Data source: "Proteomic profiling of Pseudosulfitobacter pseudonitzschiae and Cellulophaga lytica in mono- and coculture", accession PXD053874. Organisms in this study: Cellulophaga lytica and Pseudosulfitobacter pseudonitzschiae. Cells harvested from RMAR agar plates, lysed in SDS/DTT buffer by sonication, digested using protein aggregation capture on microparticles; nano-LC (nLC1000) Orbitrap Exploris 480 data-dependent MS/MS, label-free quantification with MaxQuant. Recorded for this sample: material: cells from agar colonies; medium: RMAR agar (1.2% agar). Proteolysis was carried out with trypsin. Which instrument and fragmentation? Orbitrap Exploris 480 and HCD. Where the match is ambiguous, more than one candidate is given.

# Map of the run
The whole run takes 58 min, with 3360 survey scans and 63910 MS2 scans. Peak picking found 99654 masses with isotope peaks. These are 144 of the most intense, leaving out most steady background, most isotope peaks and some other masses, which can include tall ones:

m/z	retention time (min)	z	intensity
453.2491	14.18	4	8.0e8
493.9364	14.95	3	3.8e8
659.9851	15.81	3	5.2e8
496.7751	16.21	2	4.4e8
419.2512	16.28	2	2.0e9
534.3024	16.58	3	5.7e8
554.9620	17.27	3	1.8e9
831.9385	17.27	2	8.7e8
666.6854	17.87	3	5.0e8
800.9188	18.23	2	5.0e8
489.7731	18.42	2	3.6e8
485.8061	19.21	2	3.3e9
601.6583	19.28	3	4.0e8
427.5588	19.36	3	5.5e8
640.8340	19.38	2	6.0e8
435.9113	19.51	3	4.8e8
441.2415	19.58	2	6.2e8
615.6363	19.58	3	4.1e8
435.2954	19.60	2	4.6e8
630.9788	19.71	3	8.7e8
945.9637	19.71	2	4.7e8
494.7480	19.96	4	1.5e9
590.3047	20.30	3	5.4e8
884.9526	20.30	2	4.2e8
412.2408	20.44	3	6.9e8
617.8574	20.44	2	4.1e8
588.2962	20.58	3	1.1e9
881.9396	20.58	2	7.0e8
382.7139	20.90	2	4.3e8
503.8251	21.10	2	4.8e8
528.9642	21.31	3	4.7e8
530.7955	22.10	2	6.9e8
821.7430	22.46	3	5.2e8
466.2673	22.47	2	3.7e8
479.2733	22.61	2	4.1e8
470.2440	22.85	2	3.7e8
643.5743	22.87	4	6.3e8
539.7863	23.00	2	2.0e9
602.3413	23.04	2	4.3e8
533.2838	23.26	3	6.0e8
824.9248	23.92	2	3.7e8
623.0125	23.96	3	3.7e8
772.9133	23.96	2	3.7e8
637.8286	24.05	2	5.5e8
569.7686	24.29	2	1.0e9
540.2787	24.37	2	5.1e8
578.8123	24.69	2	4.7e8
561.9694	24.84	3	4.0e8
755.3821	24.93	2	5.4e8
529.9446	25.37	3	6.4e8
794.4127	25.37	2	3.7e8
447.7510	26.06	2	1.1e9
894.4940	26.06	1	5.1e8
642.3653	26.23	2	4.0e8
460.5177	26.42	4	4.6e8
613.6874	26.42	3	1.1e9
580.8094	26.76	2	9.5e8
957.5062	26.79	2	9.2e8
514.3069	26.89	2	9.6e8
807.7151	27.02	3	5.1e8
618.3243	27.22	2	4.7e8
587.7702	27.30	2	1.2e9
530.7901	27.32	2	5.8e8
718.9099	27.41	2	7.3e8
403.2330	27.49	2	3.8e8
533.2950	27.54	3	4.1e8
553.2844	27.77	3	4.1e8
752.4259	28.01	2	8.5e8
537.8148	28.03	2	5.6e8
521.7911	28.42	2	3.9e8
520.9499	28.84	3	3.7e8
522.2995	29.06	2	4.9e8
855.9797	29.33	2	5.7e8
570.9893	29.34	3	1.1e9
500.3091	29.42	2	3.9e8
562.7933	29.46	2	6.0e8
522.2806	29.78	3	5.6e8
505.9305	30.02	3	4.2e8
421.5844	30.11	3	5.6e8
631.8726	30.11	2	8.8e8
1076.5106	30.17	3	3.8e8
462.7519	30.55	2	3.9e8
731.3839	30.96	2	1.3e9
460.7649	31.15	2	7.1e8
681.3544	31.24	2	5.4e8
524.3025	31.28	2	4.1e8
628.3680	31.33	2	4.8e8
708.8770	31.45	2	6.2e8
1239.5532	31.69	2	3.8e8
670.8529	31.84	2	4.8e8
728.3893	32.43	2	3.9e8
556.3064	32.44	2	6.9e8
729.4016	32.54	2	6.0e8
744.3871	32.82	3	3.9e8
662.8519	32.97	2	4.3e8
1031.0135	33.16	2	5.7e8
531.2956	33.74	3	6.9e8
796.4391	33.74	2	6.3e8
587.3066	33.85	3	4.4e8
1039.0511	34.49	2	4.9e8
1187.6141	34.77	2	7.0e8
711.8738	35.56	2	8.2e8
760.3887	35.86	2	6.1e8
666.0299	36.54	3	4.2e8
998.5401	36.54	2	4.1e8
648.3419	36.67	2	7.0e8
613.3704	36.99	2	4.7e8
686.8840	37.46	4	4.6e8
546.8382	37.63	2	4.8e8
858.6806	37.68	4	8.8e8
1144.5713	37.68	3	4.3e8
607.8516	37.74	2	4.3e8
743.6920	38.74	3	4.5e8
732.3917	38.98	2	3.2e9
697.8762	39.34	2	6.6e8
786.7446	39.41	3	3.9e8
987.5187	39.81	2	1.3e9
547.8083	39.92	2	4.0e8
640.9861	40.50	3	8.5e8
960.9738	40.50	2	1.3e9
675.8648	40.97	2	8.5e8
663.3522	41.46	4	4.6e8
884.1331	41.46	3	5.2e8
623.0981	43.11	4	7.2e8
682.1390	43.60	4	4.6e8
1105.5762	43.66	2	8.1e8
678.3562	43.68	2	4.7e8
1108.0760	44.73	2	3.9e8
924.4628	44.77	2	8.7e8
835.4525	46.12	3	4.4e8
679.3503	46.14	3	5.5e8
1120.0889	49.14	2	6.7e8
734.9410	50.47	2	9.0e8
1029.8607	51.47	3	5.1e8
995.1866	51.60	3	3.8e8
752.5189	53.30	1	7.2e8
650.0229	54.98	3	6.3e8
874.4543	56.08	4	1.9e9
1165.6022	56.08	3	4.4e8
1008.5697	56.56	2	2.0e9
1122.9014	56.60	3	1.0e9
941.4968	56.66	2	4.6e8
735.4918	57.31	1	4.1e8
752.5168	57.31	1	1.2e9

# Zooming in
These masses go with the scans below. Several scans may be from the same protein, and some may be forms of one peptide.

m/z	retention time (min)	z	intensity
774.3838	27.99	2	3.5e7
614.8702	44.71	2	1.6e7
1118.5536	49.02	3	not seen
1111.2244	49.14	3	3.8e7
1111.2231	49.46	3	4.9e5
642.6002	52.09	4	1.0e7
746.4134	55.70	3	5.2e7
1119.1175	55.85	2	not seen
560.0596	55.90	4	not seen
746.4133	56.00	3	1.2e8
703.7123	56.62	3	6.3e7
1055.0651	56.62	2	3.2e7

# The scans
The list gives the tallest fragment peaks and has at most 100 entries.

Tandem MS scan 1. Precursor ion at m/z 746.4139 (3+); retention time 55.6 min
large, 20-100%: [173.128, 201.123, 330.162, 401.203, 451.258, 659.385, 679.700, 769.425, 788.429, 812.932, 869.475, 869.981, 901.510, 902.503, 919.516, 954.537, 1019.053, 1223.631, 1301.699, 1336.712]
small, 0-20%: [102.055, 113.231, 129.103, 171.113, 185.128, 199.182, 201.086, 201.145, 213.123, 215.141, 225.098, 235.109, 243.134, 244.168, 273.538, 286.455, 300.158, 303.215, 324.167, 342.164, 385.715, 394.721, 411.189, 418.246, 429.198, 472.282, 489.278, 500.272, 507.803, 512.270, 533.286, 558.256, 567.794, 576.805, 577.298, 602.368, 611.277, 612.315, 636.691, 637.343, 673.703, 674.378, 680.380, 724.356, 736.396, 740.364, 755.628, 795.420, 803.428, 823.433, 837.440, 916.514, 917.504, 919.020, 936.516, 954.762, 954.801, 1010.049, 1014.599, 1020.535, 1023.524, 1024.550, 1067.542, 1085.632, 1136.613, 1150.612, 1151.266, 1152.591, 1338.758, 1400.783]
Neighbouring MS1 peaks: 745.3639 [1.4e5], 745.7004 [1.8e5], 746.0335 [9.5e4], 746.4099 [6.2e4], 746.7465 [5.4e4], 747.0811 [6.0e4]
Assignment: SIEAVLSHVSEAIIEGLADRK (almost certain)
Fragment annotation: 102.055 -> imm E, 129.103 -> y1-H2O, 171.113 -> AV internal, 173.128 -> a2, 185.128 -> AI internal, 201.086 -> EA internal, 201.123 -> b2, 215.141 -> IE-CO internal, 225.098 -> SH internal, 243.134 -> IE internal, 300.158 -> EAV internal, 303.215 -> y2, 324.167 -> SHV internal, 330.162 -> b3, 385.715 -> y7-H2O 2+, 394.721 -> y7 2+, 401.203 -> b4, 418.246 -> y3, 451.258 -> y8 2+, 489.278 -> y4, 500.272 -> b5, 507.803 -> y9 2+, 512.270 -> b10 2+, 567.794 -> b11-H2O 2+, 576.805 -> b11 2+, 602.368 -> y5, 612.315 -> b12 2+, 636.691 -> y18 3+, 659.385 -> y6, 679.700 -> y19 3+, 769.425 -> y14 2+, 788.429 -> y7, 812.932 -> y15 2+, 837.440 -> b8, 869.475 -> y16 2+, 869.981 -> y16 2+ iso1, 901.510 -> y8, 919.020 -> y17 2+, 919.516 -> y17 2+ iso1, 936.516 -> b9, 954.537 -> y18 2+, 1010.049 -> y19-H2O 2+, 1014.599 -> y9, 1019.053 -> y19 2+, 1085.632 -> y10, 1152.591 -> b11, 1223.631 -> b12, 1301.699 -> y12, 1336.712 -> b13, 1400.783 -> y13

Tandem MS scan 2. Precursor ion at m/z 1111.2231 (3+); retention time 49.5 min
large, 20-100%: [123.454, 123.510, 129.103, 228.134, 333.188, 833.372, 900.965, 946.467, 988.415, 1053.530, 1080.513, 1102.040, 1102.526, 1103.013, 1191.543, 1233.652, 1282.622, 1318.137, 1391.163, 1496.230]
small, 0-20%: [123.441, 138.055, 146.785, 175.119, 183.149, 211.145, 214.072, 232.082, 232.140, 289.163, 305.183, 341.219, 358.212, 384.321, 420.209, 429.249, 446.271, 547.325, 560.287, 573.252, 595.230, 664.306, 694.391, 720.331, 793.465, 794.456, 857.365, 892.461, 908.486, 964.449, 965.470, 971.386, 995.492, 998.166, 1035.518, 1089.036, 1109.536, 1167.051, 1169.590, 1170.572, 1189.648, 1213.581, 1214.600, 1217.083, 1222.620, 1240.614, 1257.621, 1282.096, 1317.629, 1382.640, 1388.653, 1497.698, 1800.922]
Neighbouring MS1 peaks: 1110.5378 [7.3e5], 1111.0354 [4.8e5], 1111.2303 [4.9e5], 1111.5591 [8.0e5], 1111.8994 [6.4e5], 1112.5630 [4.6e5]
Assignment: LNIPIFAMVDTNSDPRPIDYIIPSNDDASK (highly likely)
Fragment annotation: 129.103 -> y1-H2O, 228.134 -> b2, 305.183 -> y3, 341.219 -> b3, 358.212 -> PIF internal, 420.209 -> y4, 429.249 -> PIFA internal, 833.372 -> y8, 892.461 -> y16-NH3 2+, 900.965 -> y16 2+, 1035.518 -> y28 3+, 1109.536 -> y20 2+, 1167.051 -> y21 2+, 1282.096 -> y23 2+, 1317.629 -> y24 2+, 1318.137 -> y24 2+ iso1, 1382.640 -> y25-NH3 2+, 1391.163 -> y25 2+, 1496.230 -> y27 2+, 1800.922 -> y16

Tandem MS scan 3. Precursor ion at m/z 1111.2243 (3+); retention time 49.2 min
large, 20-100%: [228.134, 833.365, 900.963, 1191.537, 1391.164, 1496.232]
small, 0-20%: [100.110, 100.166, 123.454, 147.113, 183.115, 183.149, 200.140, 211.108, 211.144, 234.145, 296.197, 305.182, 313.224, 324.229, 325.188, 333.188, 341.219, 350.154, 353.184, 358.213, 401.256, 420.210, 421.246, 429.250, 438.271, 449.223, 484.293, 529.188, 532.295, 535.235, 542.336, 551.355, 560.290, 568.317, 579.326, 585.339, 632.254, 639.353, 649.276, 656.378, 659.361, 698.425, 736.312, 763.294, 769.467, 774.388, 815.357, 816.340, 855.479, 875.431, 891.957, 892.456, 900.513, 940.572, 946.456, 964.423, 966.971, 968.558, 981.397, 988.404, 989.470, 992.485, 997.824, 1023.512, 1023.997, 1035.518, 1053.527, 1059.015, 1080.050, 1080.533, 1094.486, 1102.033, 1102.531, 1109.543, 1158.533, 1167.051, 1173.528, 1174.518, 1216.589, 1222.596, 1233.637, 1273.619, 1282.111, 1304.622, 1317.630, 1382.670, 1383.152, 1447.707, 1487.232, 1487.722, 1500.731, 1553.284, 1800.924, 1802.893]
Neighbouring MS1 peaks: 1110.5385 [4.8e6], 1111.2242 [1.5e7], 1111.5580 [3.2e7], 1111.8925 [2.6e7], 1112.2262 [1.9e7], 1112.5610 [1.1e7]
Same precursor as scan 2 and at about the same time. The peaks in common include scan 2's y16 2+, y20 2+, y21 2+, y23 2+, y24 2+, y25 2+, y27 2+ and y28 3+.
Assignment: LNIPIFAMVDTNSDPRPIDYIIPSNDDASK (almost certain)
Fragment annotation: 147.113 -> y1, 183.149 -> IP-CO internal, 200.140 -> a2, 211.108 -> b2-NH3, 211.144 -> IP internal, 228.134 -> b2, 234.145 -> y2, 305.182 -> y3, 313.224 -> a3, 324.229 -> IPI internal, 325.188 -> NIP internal, 341.219 -> b3, 350.154 -> FAM internal, 358.213 -> PIF internal, 420.210 -> y4, 421.246 -> b4-NH3, 429.250 -> PIFA internal, 438.271 -> b4, 449.223 -> FAMV internal, 529.188 -> PSNDD internal, 535.235 -> y5, 551.355 -> b5, 560.290 -> PIFAM internal, 579.326 -> PRPID internal, 632.254 -> y6-NH3, 649.276 -> y6, 659.361 -> PIFAMV internal, 698.425 -> b6, 736.312 -> y7, 769.467 -> b7, 774.388 -> y14 2+, 815.357 -> y8-H2O, 816.340 -> y8-NH3, 833.365 -> y8, 891.957 -> y16-H2O 2+, 892.456 -> y16-NH3 2+, 900.513 -> b8, 900.963 -> y16 2+, 946.456 -> y9, 997.824 -> y27 3+, 1035.518 -> y28 3+, 1059.015 -> y19 2+, 1109.543 -> y20 2+, 1158.533 -> y21-NH3 2+, 1167.051 -> y21 2+, 1216.589 -> y22 2+, 1222.596 -> y11, 1282.111 -> y23 2+, 1317.630 -> y24 2+, 1382.670 -> y25-NH3 2+, 1391.164 -> y25 2+, 1447.707 -> y26 2+, 1487.232 -> y27-H2O 2+, 1487.722 -> y27-NH3 2+, 1496.232 -> y27 2+, 1800.924 -> y16

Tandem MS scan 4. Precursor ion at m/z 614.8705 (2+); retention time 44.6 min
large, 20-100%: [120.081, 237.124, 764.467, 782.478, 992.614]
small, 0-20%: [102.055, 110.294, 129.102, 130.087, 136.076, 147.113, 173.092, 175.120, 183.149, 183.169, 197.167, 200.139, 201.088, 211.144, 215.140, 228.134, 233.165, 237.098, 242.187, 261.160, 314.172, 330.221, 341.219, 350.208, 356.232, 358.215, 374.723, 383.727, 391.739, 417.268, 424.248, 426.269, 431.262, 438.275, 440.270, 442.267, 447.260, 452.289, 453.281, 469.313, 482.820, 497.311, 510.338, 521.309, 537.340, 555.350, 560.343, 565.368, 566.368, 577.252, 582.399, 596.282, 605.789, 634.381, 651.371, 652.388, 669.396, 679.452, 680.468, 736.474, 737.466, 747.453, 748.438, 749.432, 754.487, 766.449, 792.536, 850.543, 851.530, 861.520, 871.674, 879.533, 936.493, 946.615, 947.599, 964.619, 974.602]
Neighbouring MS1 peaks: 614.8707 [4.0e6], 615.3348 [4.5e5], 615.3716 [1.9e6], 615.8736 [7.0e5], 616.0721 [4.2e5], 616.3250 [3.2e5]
Assignment: EALKLNIPIFA (almost certain)
Fragment annotation: 102.055 -> a1, 120.081 -> imm F, 173.092 -> a2, 183.149 -> IP-CO internal, 200.139 -> LN-CO internal, 201.088 -> b2, 211.144 -> IP internal, 228.134 -> LN internal, 233.165 -> IF-CO internal, 237.124 -> y2, 242.187 -> LK internal, 261.160 -> IF internal, 314.172 -> b3, 341.219 -> LNI internal, 350.208 -> y3, 356.232 -> KLN internal, 358.215 -> PIF internal, 391.739 -> b7 2+, 431.262 -> b8-H2O 2+, 440.270 -> b8 2+, 442.267 -> b4, 447.260 -> y4, 469.313 -> LKLN internal, 537.340 -> b5-H2O, 555.350 -> b5, 560.343 -> y5, 669.396 -> b6, 754.487 -> a7, 764.467 -> b7-H2O, 782.478 -> b7, 851.530 -> a8, 861.520 -> b8-H2O, 879.533 -> b8, 964.619 -> a9, 974.602 -> b9-H2O, 992.614 -> b9

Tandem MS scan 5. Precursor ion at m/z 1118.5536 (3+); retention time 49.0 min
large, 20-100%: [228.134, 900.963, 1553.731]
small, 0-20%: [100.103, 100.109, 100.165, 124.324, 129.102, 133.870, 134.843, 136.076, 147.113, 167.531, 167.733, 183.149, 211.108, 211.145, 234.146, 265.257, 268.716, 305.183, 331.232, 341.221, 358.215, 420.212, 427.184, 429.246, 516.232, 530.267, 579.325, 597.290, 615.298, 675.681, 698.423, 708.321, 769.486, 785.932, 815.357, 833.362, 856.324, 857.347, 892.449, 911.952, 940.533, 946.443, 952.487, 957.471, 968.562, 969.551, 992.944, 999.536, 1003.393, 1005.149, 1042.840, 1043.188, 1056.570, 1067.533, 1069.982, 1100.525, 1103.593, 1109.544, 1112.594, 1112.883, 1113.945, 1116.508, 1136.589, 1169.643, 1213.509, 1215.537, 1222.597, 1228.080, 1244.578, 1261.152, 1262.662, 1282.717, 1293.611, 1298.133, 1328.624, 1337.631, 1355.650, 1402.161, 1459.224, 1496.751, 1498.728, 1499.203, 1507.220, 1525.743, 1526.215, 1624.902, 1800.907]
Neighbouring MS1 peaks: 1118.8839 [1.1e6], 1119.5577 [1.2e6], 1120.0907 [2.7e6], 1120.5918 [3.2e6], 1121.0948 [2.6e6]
Relative to scan 3, the neutral mass is about 21.99 Da heavier. The peaks in common include scan 3's y3, y4, y8, y9, y11, y16, y16 2+ and y20 2+. Moved by the same mass, divided by the ion's charge: that scan's y24 2+ to 1328.624, y25 2+ to 1402.161, y27 2+ to 1507.220, y27 3+ to 1005.149, y28 3+ to 1042.840.
Assignment: LNIPIFAMVDTNSDPRPIDYIIPSNDDASK plus a sodium ion in place of a proton (+21.982 Da), site not determined (highly likely)
Fragment annotation: 129.102 -> y1-H2O, 136.076 -> imm Y, 147.113 -> y1, 183.149 -> IP-CO internal, 211.108 -> b2-NH3, 211.145 -> IP internal, 228.134 -> b2, 234.146 -> y2, 305.183 -> y3, 341.221 -> b3, 358.215 -> PIF internal, 420.212 -> y4, 530.267 -> y10 2+, 579.325 -> PRPID internal, 698.423 -> b6, 815.357 -> y8-H2O, 833.362 -> y8, 892.449 -> y16-NH3 2+, 900.963 -> y16 2+, 946.443 -> y9, 952.487 -> b17 2+, 1005.149 -> y27 3+, 1042.840 -> y28 3+, 1100.525 -> y20-H2O 2+, 1109.544 -> y20 2+, 1112.883 -> precursor-NH3 3+, 1136.589 -> b10, 1222.597 -> y11, 1261.152 -> b22 2+, 1328.624 -> y24 2+, 1337.631 -> y12, 1402.161 -> y25 2+, 1459.224 -> b26-NH3 2+, 1498.728 -> y27-NH3 2+, 1507.220 -> y27 2+, 1525.743 -> a14, 1553.731 -> b14, 1800.907 -> y16

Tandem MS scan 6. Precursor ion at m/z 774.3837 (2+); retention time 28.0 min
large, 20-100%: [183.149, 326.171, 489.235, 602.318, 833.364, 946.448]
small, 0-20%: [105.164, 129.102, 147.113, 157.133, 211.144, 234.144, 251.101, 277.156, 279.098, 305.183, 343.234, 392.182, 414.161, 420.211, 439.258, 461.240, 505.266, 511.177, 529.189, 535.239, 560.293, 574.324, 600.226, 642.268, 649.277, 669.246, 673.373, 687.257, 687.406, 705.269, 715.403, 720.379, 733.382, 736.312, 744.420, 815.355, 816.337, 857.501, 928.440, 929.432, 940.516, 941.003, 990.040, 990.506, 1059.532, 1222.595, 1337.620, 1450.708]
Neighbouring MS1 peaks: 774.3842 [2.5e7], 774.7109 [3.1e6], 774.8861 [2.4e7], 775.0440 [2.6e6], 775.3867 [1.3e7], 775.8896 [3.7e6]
Against scan 2, the neutral mass is about 1783.89 Da lighter. The peaks in common include that scan's y3, y4 and y8.
Assignment: PIDYIIPSNDDASK (almost certain)
Fragment annotation: 129.102 -> y1-H2O, 147.113 -> y1, 183.149 -> a2, 211.144 -> b2, 234.144 -> y2, 251.101 -> DY-CO internal, 277.156 -> YI internal, 279.098 -> DY internal, 305.183 -> y3, 326.171 -> b3, 392.182 -> IDY internal, 414.161 -> PSND internal, 420.211 -> y4, 461.240 -> a4, 489.235 -> b4, 505.266 -> IDYI internal, 529.189 -> PSNDD internal, 535.239 -> y5, 574.324 -> a5, 600.226 -> PSNDDA internal, 602.318 -> b5, 649.277 -> y6, 687.406 -> a6, 715.403 -> b6, 736.312 -> y7, 815.355 -> y8-H2O, 816.337 -> y8-NH3, 833.364 -> y8, 928.440 -> y9-H2O, 946.448 -> y9, 1059.532 -> y10, 1222.595 -> y11, 1337.620 -> y12, 1450.708 -> y13

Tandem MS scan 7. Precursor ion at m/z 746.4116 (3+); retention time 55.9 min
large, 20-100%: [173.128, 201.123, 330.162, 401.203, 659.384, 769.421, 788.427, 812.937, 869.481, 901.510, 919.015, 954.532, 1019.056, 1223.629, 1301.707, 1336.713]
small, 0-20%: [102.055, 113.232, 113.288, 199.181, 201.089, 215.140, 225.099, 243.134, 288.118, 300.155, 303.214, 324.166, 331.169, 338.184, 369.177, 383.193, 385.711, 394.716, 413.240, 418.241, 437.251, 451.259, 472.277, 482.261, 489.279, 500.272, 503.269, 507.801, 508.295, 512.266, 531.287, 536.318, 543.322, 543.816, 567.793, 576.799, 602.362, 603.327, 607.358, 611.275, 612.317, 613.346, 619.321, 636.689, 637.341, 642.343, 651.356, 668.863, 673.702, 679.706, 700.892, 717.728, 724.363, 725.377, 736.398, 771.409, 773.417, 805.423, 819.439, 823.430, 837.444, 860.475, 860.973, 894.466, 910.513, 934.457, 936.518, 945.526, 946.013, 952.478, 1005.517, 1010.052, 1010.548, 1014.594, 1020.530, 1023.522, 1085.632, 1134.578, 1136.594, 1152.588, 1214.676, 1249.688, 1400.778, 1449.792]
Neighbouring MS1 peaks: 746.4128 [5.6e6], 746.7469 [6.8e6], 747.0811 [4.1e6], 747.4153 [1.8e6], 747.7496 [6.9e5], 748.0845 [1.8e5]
The same precursor as scan 1 and at about the same time. Recurring here: that scan's y14 2+, y15 2+, y16 2+, y17 2+, y18 2+, y18 3+, y19 2+ and y19 3+.
Assignment: SIEAVLSHVSEAIIEGLADRK (almost certain)
Fragment annotation: 102.055 -> imm E, 173.128 -> a2, 201.089 -> EA internal, 201.123 -> b2, 215.140 -> IE-CO internal, 225.099 -> SH internal, 243.134 -> IE internal, 288.118 -> SEA internal, 300.155 -> EAV internal, 303.214 -> y2, 324.166 -> SHV internal, 338.184 -> LSH internal, 383.193 -> b4-H2O, 385.711 -> y7-H2O 2+, 394.716 -> y7 2+, 401.203 -> b4, 413.240 -> IEAV internal, 418.241 -> y3, 437.251 -> VLSH internal, 451.259 -> y8 2+, 472.277 -> a5, 482.261 -> b5-H2O, 489.279 -> y4, 500.272 -> b5, 503.269 -> b10-H2O 2+, 507.801 -> y9 2+, 543.322 -> y10 2+, 567.793 -> b11-H2O 2+, 576.799 -> b11 2+, 602.362 -> y5, 612.317 -> b12 2+, 636.689 -> y18 3+, 651.356 -> y12 2+, 659.384 -> y6, 668.863 -> b13 2+, 679.706 -> y19 3+, 700.892 -> y13 2+, 769.421 -> y14 2+, 788.427 -> y7, 812.937 -> y15 2+, 819.439 -> b8-H2O, 837.444 -> b8, 860.475 -> y16-H2O 2+, 860.973 -> y16-NH3 2+, 869.481 -> y16 2+, 901.510 -> y8, 919.015 -> y17 2+, 936.518 -> b9, 945.526 -> y18-H2O 2+, 946.013 -> y18-NH3 2+, 954.532 -> y18 2+, 1010.052 -> y19-H2O 2+, 1010.548 -> y19-NH3 2+, 1014.594 -> y9, 1019.056 -> y19 2+, 1085.632 -> y10, 1134.578 -> b11-H2O, 1152.588 -> b11, 1214.676 -> y11, 1223.629 -> b12, 1301.707 -> y12, 1336.713 -> b13, 1400.778 -> y13, 1449.792 -> b14

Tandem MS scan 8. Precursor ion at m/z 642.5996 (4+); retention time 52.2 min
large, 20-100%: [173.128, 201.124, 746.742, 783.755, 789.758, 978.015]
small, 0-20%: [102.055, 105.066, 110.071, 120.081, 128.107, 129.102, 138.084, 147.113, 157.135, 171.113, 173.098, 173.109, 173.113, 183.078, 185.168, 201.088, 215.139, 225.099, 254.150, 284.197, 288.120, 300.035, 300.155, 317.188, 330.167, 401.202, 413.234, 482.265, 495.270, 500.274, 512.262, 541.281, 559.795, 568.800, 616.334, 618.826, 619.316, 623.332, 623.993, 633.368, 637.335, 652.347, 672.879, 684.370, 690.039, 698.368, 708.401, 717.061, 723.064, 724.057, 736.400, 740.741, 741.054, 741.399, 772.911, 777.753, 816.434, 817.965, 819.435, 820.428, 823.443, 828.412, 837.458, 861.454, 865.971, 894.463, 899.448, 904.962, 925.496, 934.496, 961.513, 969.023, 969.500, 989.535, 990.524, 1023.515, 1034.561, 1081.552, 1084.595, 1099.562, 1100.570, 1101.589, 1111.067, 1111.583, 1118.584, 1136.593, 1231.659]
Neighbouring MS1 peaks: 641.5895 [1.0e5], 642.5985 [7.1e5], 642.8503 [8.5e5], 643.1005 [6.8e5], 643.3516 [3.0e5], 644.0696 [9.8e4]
Compared with scan 1, the neutral mass is about 330.15 Da heavier. The peaks in common include that scan's b2, b3, b4, b5 and b8. Moved by the same mass, divided by the ion's charge: scan 1's y2 to 633.368 (y5 here), y4 to 819.435 (y7 here), y6 to 989.535 (y9 here), y7 to 1118.584 (y10 here), y7 2+ to 559.795 (y10 2+ here).
Assignment: SIEAVLSHVSEAIIEGLADRKSDK (almost certain)
Fragment annotation: 102.055 -> imm E, 110.071 -> imm H, 129.102 -> y1-H2O, 147.113 -> y1, 171.113 -> AV internal, 173.128 -> a2, 183.078 -> EA-H2O internal, 201.088 -> EA internal, 201.124 -> b2, 225.099 -> SH internal, 284.197 -> AVL internal, 288.120 -> SEA internal, 300.155 -> EAV internal, 317.188 -> y5 2+, 330.167 -> b3, 401.202 -> b4, 482.265 -> b5-H2O, 495.270 -> y9 2+, 500.274 -> b5, 559.795 -> y10 2+, 616.334 -> y11 2+, 623.332 -> y17 3+, 633.368 -> y5, 652.347 -> y18 3+, 672.879 -> y12 2+, 690.039 -> y19 3+, 708.401 -> y13 2+, 723.064 -> y20 3+, 746.742 -> y21 3+, 772.911 -> y14 2+, 789.758 -> y22 3+, 816.434 -> y15 2+, 819.435 -> y7, 837.458 -> b8, 865.971 -> y16 2+, 925.496 -> y17-H2O 2+, 934.496 -> y17 2+, 969.500 -> y18-NH3 2+, 978.015 -> y18 2+, 989.535 -> y9, 1034.561 -> y19 2+, 1100.570 -> y10-H2O, 1101.589 -> b21-NH3 2+, 1118.584 -> y10, 1231.659 -> y11

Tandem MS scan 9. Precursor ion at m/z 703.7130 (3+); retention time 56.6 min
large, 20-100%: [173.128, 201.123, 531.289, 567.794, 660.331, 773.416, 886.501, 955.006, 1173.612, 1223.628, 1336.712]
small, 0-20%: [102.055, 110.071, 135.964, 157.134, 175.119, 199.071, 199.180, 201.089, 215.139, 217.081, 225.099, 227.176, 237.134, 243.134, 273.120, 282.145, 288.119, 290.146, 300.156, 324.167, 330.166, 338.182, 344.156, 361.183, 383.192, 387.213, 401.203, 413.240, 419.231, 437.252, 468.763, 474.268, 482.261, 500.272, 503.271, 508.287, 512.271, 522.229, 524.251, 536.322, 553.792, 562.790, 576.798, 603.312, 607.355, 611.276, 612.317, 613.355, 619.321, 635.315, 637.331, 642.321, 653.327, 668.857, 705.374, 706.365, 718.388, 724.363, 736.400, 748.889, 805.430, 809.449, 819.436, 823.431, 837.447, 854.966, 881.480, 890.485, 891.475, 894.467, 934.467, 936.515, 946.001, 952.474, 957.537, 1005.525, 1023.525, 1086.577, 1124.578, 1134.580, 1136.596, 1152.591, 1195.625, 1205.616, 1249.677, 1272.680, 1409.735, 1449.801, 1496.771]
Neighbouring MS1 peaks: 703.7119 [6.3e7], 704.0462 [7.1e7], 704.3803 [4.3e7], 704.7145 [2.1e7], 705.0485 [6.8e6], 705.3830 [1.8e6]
Against scan 7, this peptide measures about 128.10 Da lighter. Recurring here: that scan's b9, b11, b11 2+, b12, b12 2+, b13, b13 2+ and b14. Moved by the same mass: that scan's y2 to 175.119 (y1 here), y3 to 290.146 (y2 here), y4 to 361.183 (y3 here), y5 to 474.268 (y4 here), y6 to 531.289 (y5 here).
Assignment: SIEAVLSHVSEAIIEGLADR (almost certain)
Fragment annotation: 102.055 -> imm E, 110.071 -> imm H, 173.128 -> a2, 175.119 -> y1, 199.071 -> SE-H2O internal, 199.180 -> II-CO internal, 201.089 -> EA internal, 201.123 -> b2, 215.139 -> IE-CO internal, 217.081 -> SE internal, 225.099 -> SH internal, 227.176 -> II internal, 237.134 -> HV internal, 243.134 -> IE internal, 273.120 -> y2-NH3, 282.145 -> EAV-H2O internal, 288.119 -> SEA internal, 290.146 -> y2, 300.156 -> EAV internal, 324.167 -> SHV internal, 330.166 -> b3, 338.182 -> LSH internal, 344.156 -> y3-NH3, 361.183 -> y3, 383.192 -> b4-H2O, 387.213 -> y7 2+, 401.203 -> b4, 413.240 -> IEAV internal, 419.231 -> b8 2+, 437.252 -> VLSH internal, 468.763 -> b9 2+, 474.268 -> y4, 482.261 -> b5-H2O, 500.272 -> b5, 503.271 -> b10-H2O 2+, 531.289 -> y5, 567.794 -> b11-H2O 2+, 576.798 -> b11 2+, 603.312 -> b12-H2O 2+, 612.317 -> b12 2+, 613.355 -> b6, 642.321 -> y6-H2O, 660.331 -> y6, 668.857 -> b13 2+, 705.374 -> y13 2+, 748.889 -> y14 2+, 773.416 -> y7, 805.430 -> y15 2+, 809.449 -> a8, 819.436 -> b8-H2O, 837.447 -> b8, 854.966 -> y16 2+, 881.480 -> y17-H2O 2+, 886.501 -> y8, 890.485 -> y17 2+, 936.515 -> b9, 946.001 -> y18-H2O 2+, 955.006 -> y18 2+, 957.537 -> y9, 1086.577 -> y10, 1134.580 -> b11-H2O, 1152.591 -> b11, 1173.612 -> y11, 1195.625 -> a12, 1205.616 -> b12-H2O, 1223.628 -> b12, 1272.680 -> y12, 1336.712 -> b13, 1409.735 -> y13, 1449.801 -> b14, 1496.771 -> y14

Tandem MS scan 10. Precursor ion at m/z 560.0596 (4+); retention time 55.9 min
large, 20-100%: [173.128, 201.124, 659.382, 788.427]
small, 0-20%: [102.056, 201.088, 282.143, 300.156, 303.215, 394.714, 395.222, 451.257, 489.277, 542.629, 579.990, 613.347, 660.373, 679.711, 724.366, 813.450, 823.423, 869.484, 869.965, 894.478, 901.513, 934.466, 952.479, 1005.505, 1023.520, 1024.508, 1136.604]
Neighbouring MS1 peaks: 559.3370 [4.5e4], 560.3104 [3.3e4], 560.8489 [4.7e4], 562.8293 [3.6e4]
The same neutral mass as scan 7, in a different charge state and at about the same time. Shared peaks include scan 7's y4, y6, y7, y7 2+, y8, y8 2+, y16 2+ and y19 3+.
Assignment: SIEAVLSHVSEAIIEGLADRK (highly likely)
Fragment annotation: 102.056 -> imm E, 173.128 -> a2, 201.088 -> EA internal, 201.124 -> b2, 282.143 -> EAV-H2O internal, 300.156 -> EAV internal, 303.215 -> y2, 394.714 -> y7 2+, 451.257 -> y8 2+, 489.277 -> y4, 579.990 -> y16 3+, 613.347 -> b6, 659.382 -> y6, 679.711 -> y19 3+, 788.427 -> y7, 869.484 -> y16 2+, 901.513 -> y8

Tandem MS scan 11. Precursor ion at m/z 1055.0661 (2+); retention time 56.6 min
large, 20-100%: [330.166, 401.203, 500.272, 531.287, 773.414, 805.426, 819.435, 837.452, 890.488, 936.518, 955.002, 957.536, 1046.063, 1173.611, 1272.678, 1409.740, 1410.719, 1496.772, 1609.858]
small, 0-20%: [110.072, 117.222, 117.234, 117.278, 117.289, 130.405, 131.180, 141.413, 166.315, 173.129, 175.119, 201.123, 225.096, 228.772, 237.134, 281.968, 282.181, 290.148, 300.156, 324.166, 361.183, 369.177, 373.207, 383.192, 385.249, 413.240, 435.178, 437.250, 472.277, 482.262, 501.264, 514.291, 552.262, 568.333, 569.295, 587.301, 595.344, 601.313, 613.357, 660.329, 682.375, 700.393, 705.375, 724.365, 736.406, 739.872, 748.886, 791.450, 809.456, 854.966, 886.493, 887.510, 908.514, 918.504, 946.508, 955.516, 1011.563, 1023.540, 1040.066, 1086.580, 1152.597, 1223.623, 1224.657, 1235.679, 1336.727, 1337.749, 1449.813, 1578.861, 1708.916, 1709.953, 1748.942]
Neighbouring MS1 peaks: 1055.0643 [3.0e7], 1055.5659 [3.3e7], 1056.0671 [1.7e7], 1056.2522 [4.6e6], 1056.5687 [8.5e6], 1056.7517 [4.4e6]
Same neutral mass as scan 9, at another charge and at about the same time. Shared peaks include scan 9's y13, y13 2+, y14, y14 2+, y15 2+, y16 2+, y17 2+ and y18 2+.
Assignment: SIEAVLSHVSEAIIEGLADR (almost certain)
Fragment annotation: 110.072 -> imm H, 173.129 -> a2, 175.119 -> y1, 201.123 -> b2, 225.096 -> SH internal, 237.134 -> HV internal, 290.148 -> y2, 300.156 -> EAV internal, 324.166 -> SHV internal, 330.166 -> b3, 361.183 -> y3, 373.207 -> a4, 383.192 -> b4-H2O, 401.203 -> b4, 413.240 -> IEAV internal, 437.250 -> VLSH internal, 472.277 -> a5, 482.262 -> b5-H2O, 500.272 -> b5, 531.287 -> y5, 587.301 -> y11 2+, 595.344 -> b6-H2O, 613.357 -> b6, 660.329 -> y6, 682.375 -> b7-H2O, 700.393 -> b7, 705.375 -> y13 2+, 739.872 -> y14-H2O 2+, 748.886 -> y14 2+, 773.414 -> y7, 805.426 -> y15 2+, 809.456 -> a8, 819.435 -> b8-H2O, 837.452 -> b8, 854.966 -> y16 2+, 886.493 -> y8, 890.488 -> y17 2+, 918.504 -> b9-H2O, 936.518 -> b9, 946.508 -> y18-NH3 2+, 955.002 -> y18 2+, 957.536 -> y9, 1011.563 -> y19 2+, 1023.540 -> b10, 1046.063 -> precursor-H2O 2+, 1086.580 -> y10, 1152.597 -> b11, 1173.611 -> y11, 1223.623 -> b12, 1272.678 -> y12, 1336.727 -> b13, 1409.740 -> y13, 1449.813 -> b14, 1496.772 -> y14, 1578.861 -> b15, 1609.858 -> y15, 1708.916 -> y16, 1748.942 -> b17

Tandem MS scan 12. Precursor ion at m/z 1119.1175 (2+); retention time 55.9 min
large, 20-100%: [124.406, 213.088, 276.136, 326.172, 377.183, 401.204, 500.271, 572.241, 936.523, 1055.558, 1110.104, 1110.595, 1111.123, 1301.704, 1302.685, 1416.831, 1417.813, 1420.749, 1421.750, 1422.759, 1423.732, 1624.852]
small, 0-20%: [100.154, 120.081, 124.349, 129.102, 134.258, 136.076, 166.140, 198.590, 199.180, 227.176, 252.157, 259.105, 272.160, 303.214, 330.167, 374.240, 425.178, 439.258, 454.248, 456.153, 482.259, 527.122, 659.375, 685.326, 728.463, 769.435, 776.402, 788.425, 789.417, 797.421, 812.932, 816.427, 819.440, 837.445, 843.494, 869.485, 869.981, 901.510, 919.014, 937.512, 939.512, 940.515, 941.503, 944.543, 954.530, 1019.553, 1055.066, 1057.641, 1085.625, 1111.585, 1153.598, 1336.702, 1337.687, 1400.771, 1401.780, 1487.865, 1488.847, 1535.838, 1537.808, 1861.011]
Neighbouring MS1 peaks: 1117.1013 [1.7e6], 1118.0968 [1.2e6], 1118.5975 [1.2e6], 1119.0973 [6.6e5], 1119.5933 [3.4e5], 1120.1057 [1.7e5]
Same neutral mass as scan 1, in a different charge state and at about the same time. Recurring here: that scan's y8, y10, y12, y13, y15 2+, y16 2+, y17 2+ and y18 2+.
Assignment: SIEAVLSHVSEAIIEGLADRK (almost certain)
Fragment annotation: 129.102 -> y1-H2O, 303.214 -> y2, 330.167 -> b3, 401.204 -> b4, 482.259 -> b5-H2O, 500.271 -> b5, 659.375 -> y6, 788.425 -> y7, 812.932 -> y15 2+, 819.440 -> b8-H2O, 837.445 -> b8, 869.485 -> y16 2+, 869.981 -> y16 2+ iso1, 901.510 -> y8, 919.014 -> y17 2+, 936.523 -> b9, 954.530 -> y18 2+, 1085.625 -> y10, 1110.104 -> precursor-H2O 2+, 1110.595 -> precursor-NH3 2+, 1301.704 -> y12, 1336.702 -> b13, 1400.771 -> y13, 1401.780 -> y13 iso1, 1537.808 -> y14, 1624.852 -> y15

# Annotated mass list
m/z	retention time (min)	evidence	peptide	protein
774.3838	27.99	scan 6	PIDYIIPSNDDASK	rpsB
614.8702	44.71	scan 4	EALKLNIPIFA	rpsB
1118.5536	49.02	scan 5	LNIPIFAMVDTNSDPRPIDYIIPSNDDASK and a sodium ion in place of a proton (+21.982 Da), position not fixed by the fragments	rpsB
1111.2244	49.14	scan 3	LNIPIFAMVDTNSDPRPIDYIIPSNDDASK	rpsB
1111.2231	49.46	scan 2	LNIPIFAMVDTNSDPRPIDYIIPSNDDASK	rpsB
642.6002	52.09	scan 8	SIEAVLSHVSEAIIEGLADRKSDK	rpsB
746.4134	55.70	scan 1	SIEAVLSHVSEAIIEGLADRK	rpsB
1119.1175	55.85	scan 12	SIEAVLSHVSEAIIEGLADRK	rpsB
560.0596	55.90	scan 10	SIEAVLSHVSEAIIEGLADRK	rpsB
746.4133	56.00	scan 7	SIEAVLSHVSEAIIEGLADRK	rpsB
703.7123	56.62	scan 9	SIEAVLSHVSEAIIEGLADR	rpsB
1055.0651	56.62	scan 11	SIEAVLSHVSEAIIEGLADR	rpsB

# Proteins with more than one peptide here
- Scans 1, 2, 3, 4, 5, 6, 7, 8, 9, 10, 11 and 12: 6 peptides of Small ribosomal subunit protein uS2 (rpsB, F0RC28). These scans cover residues 176-233 of its 340 residues.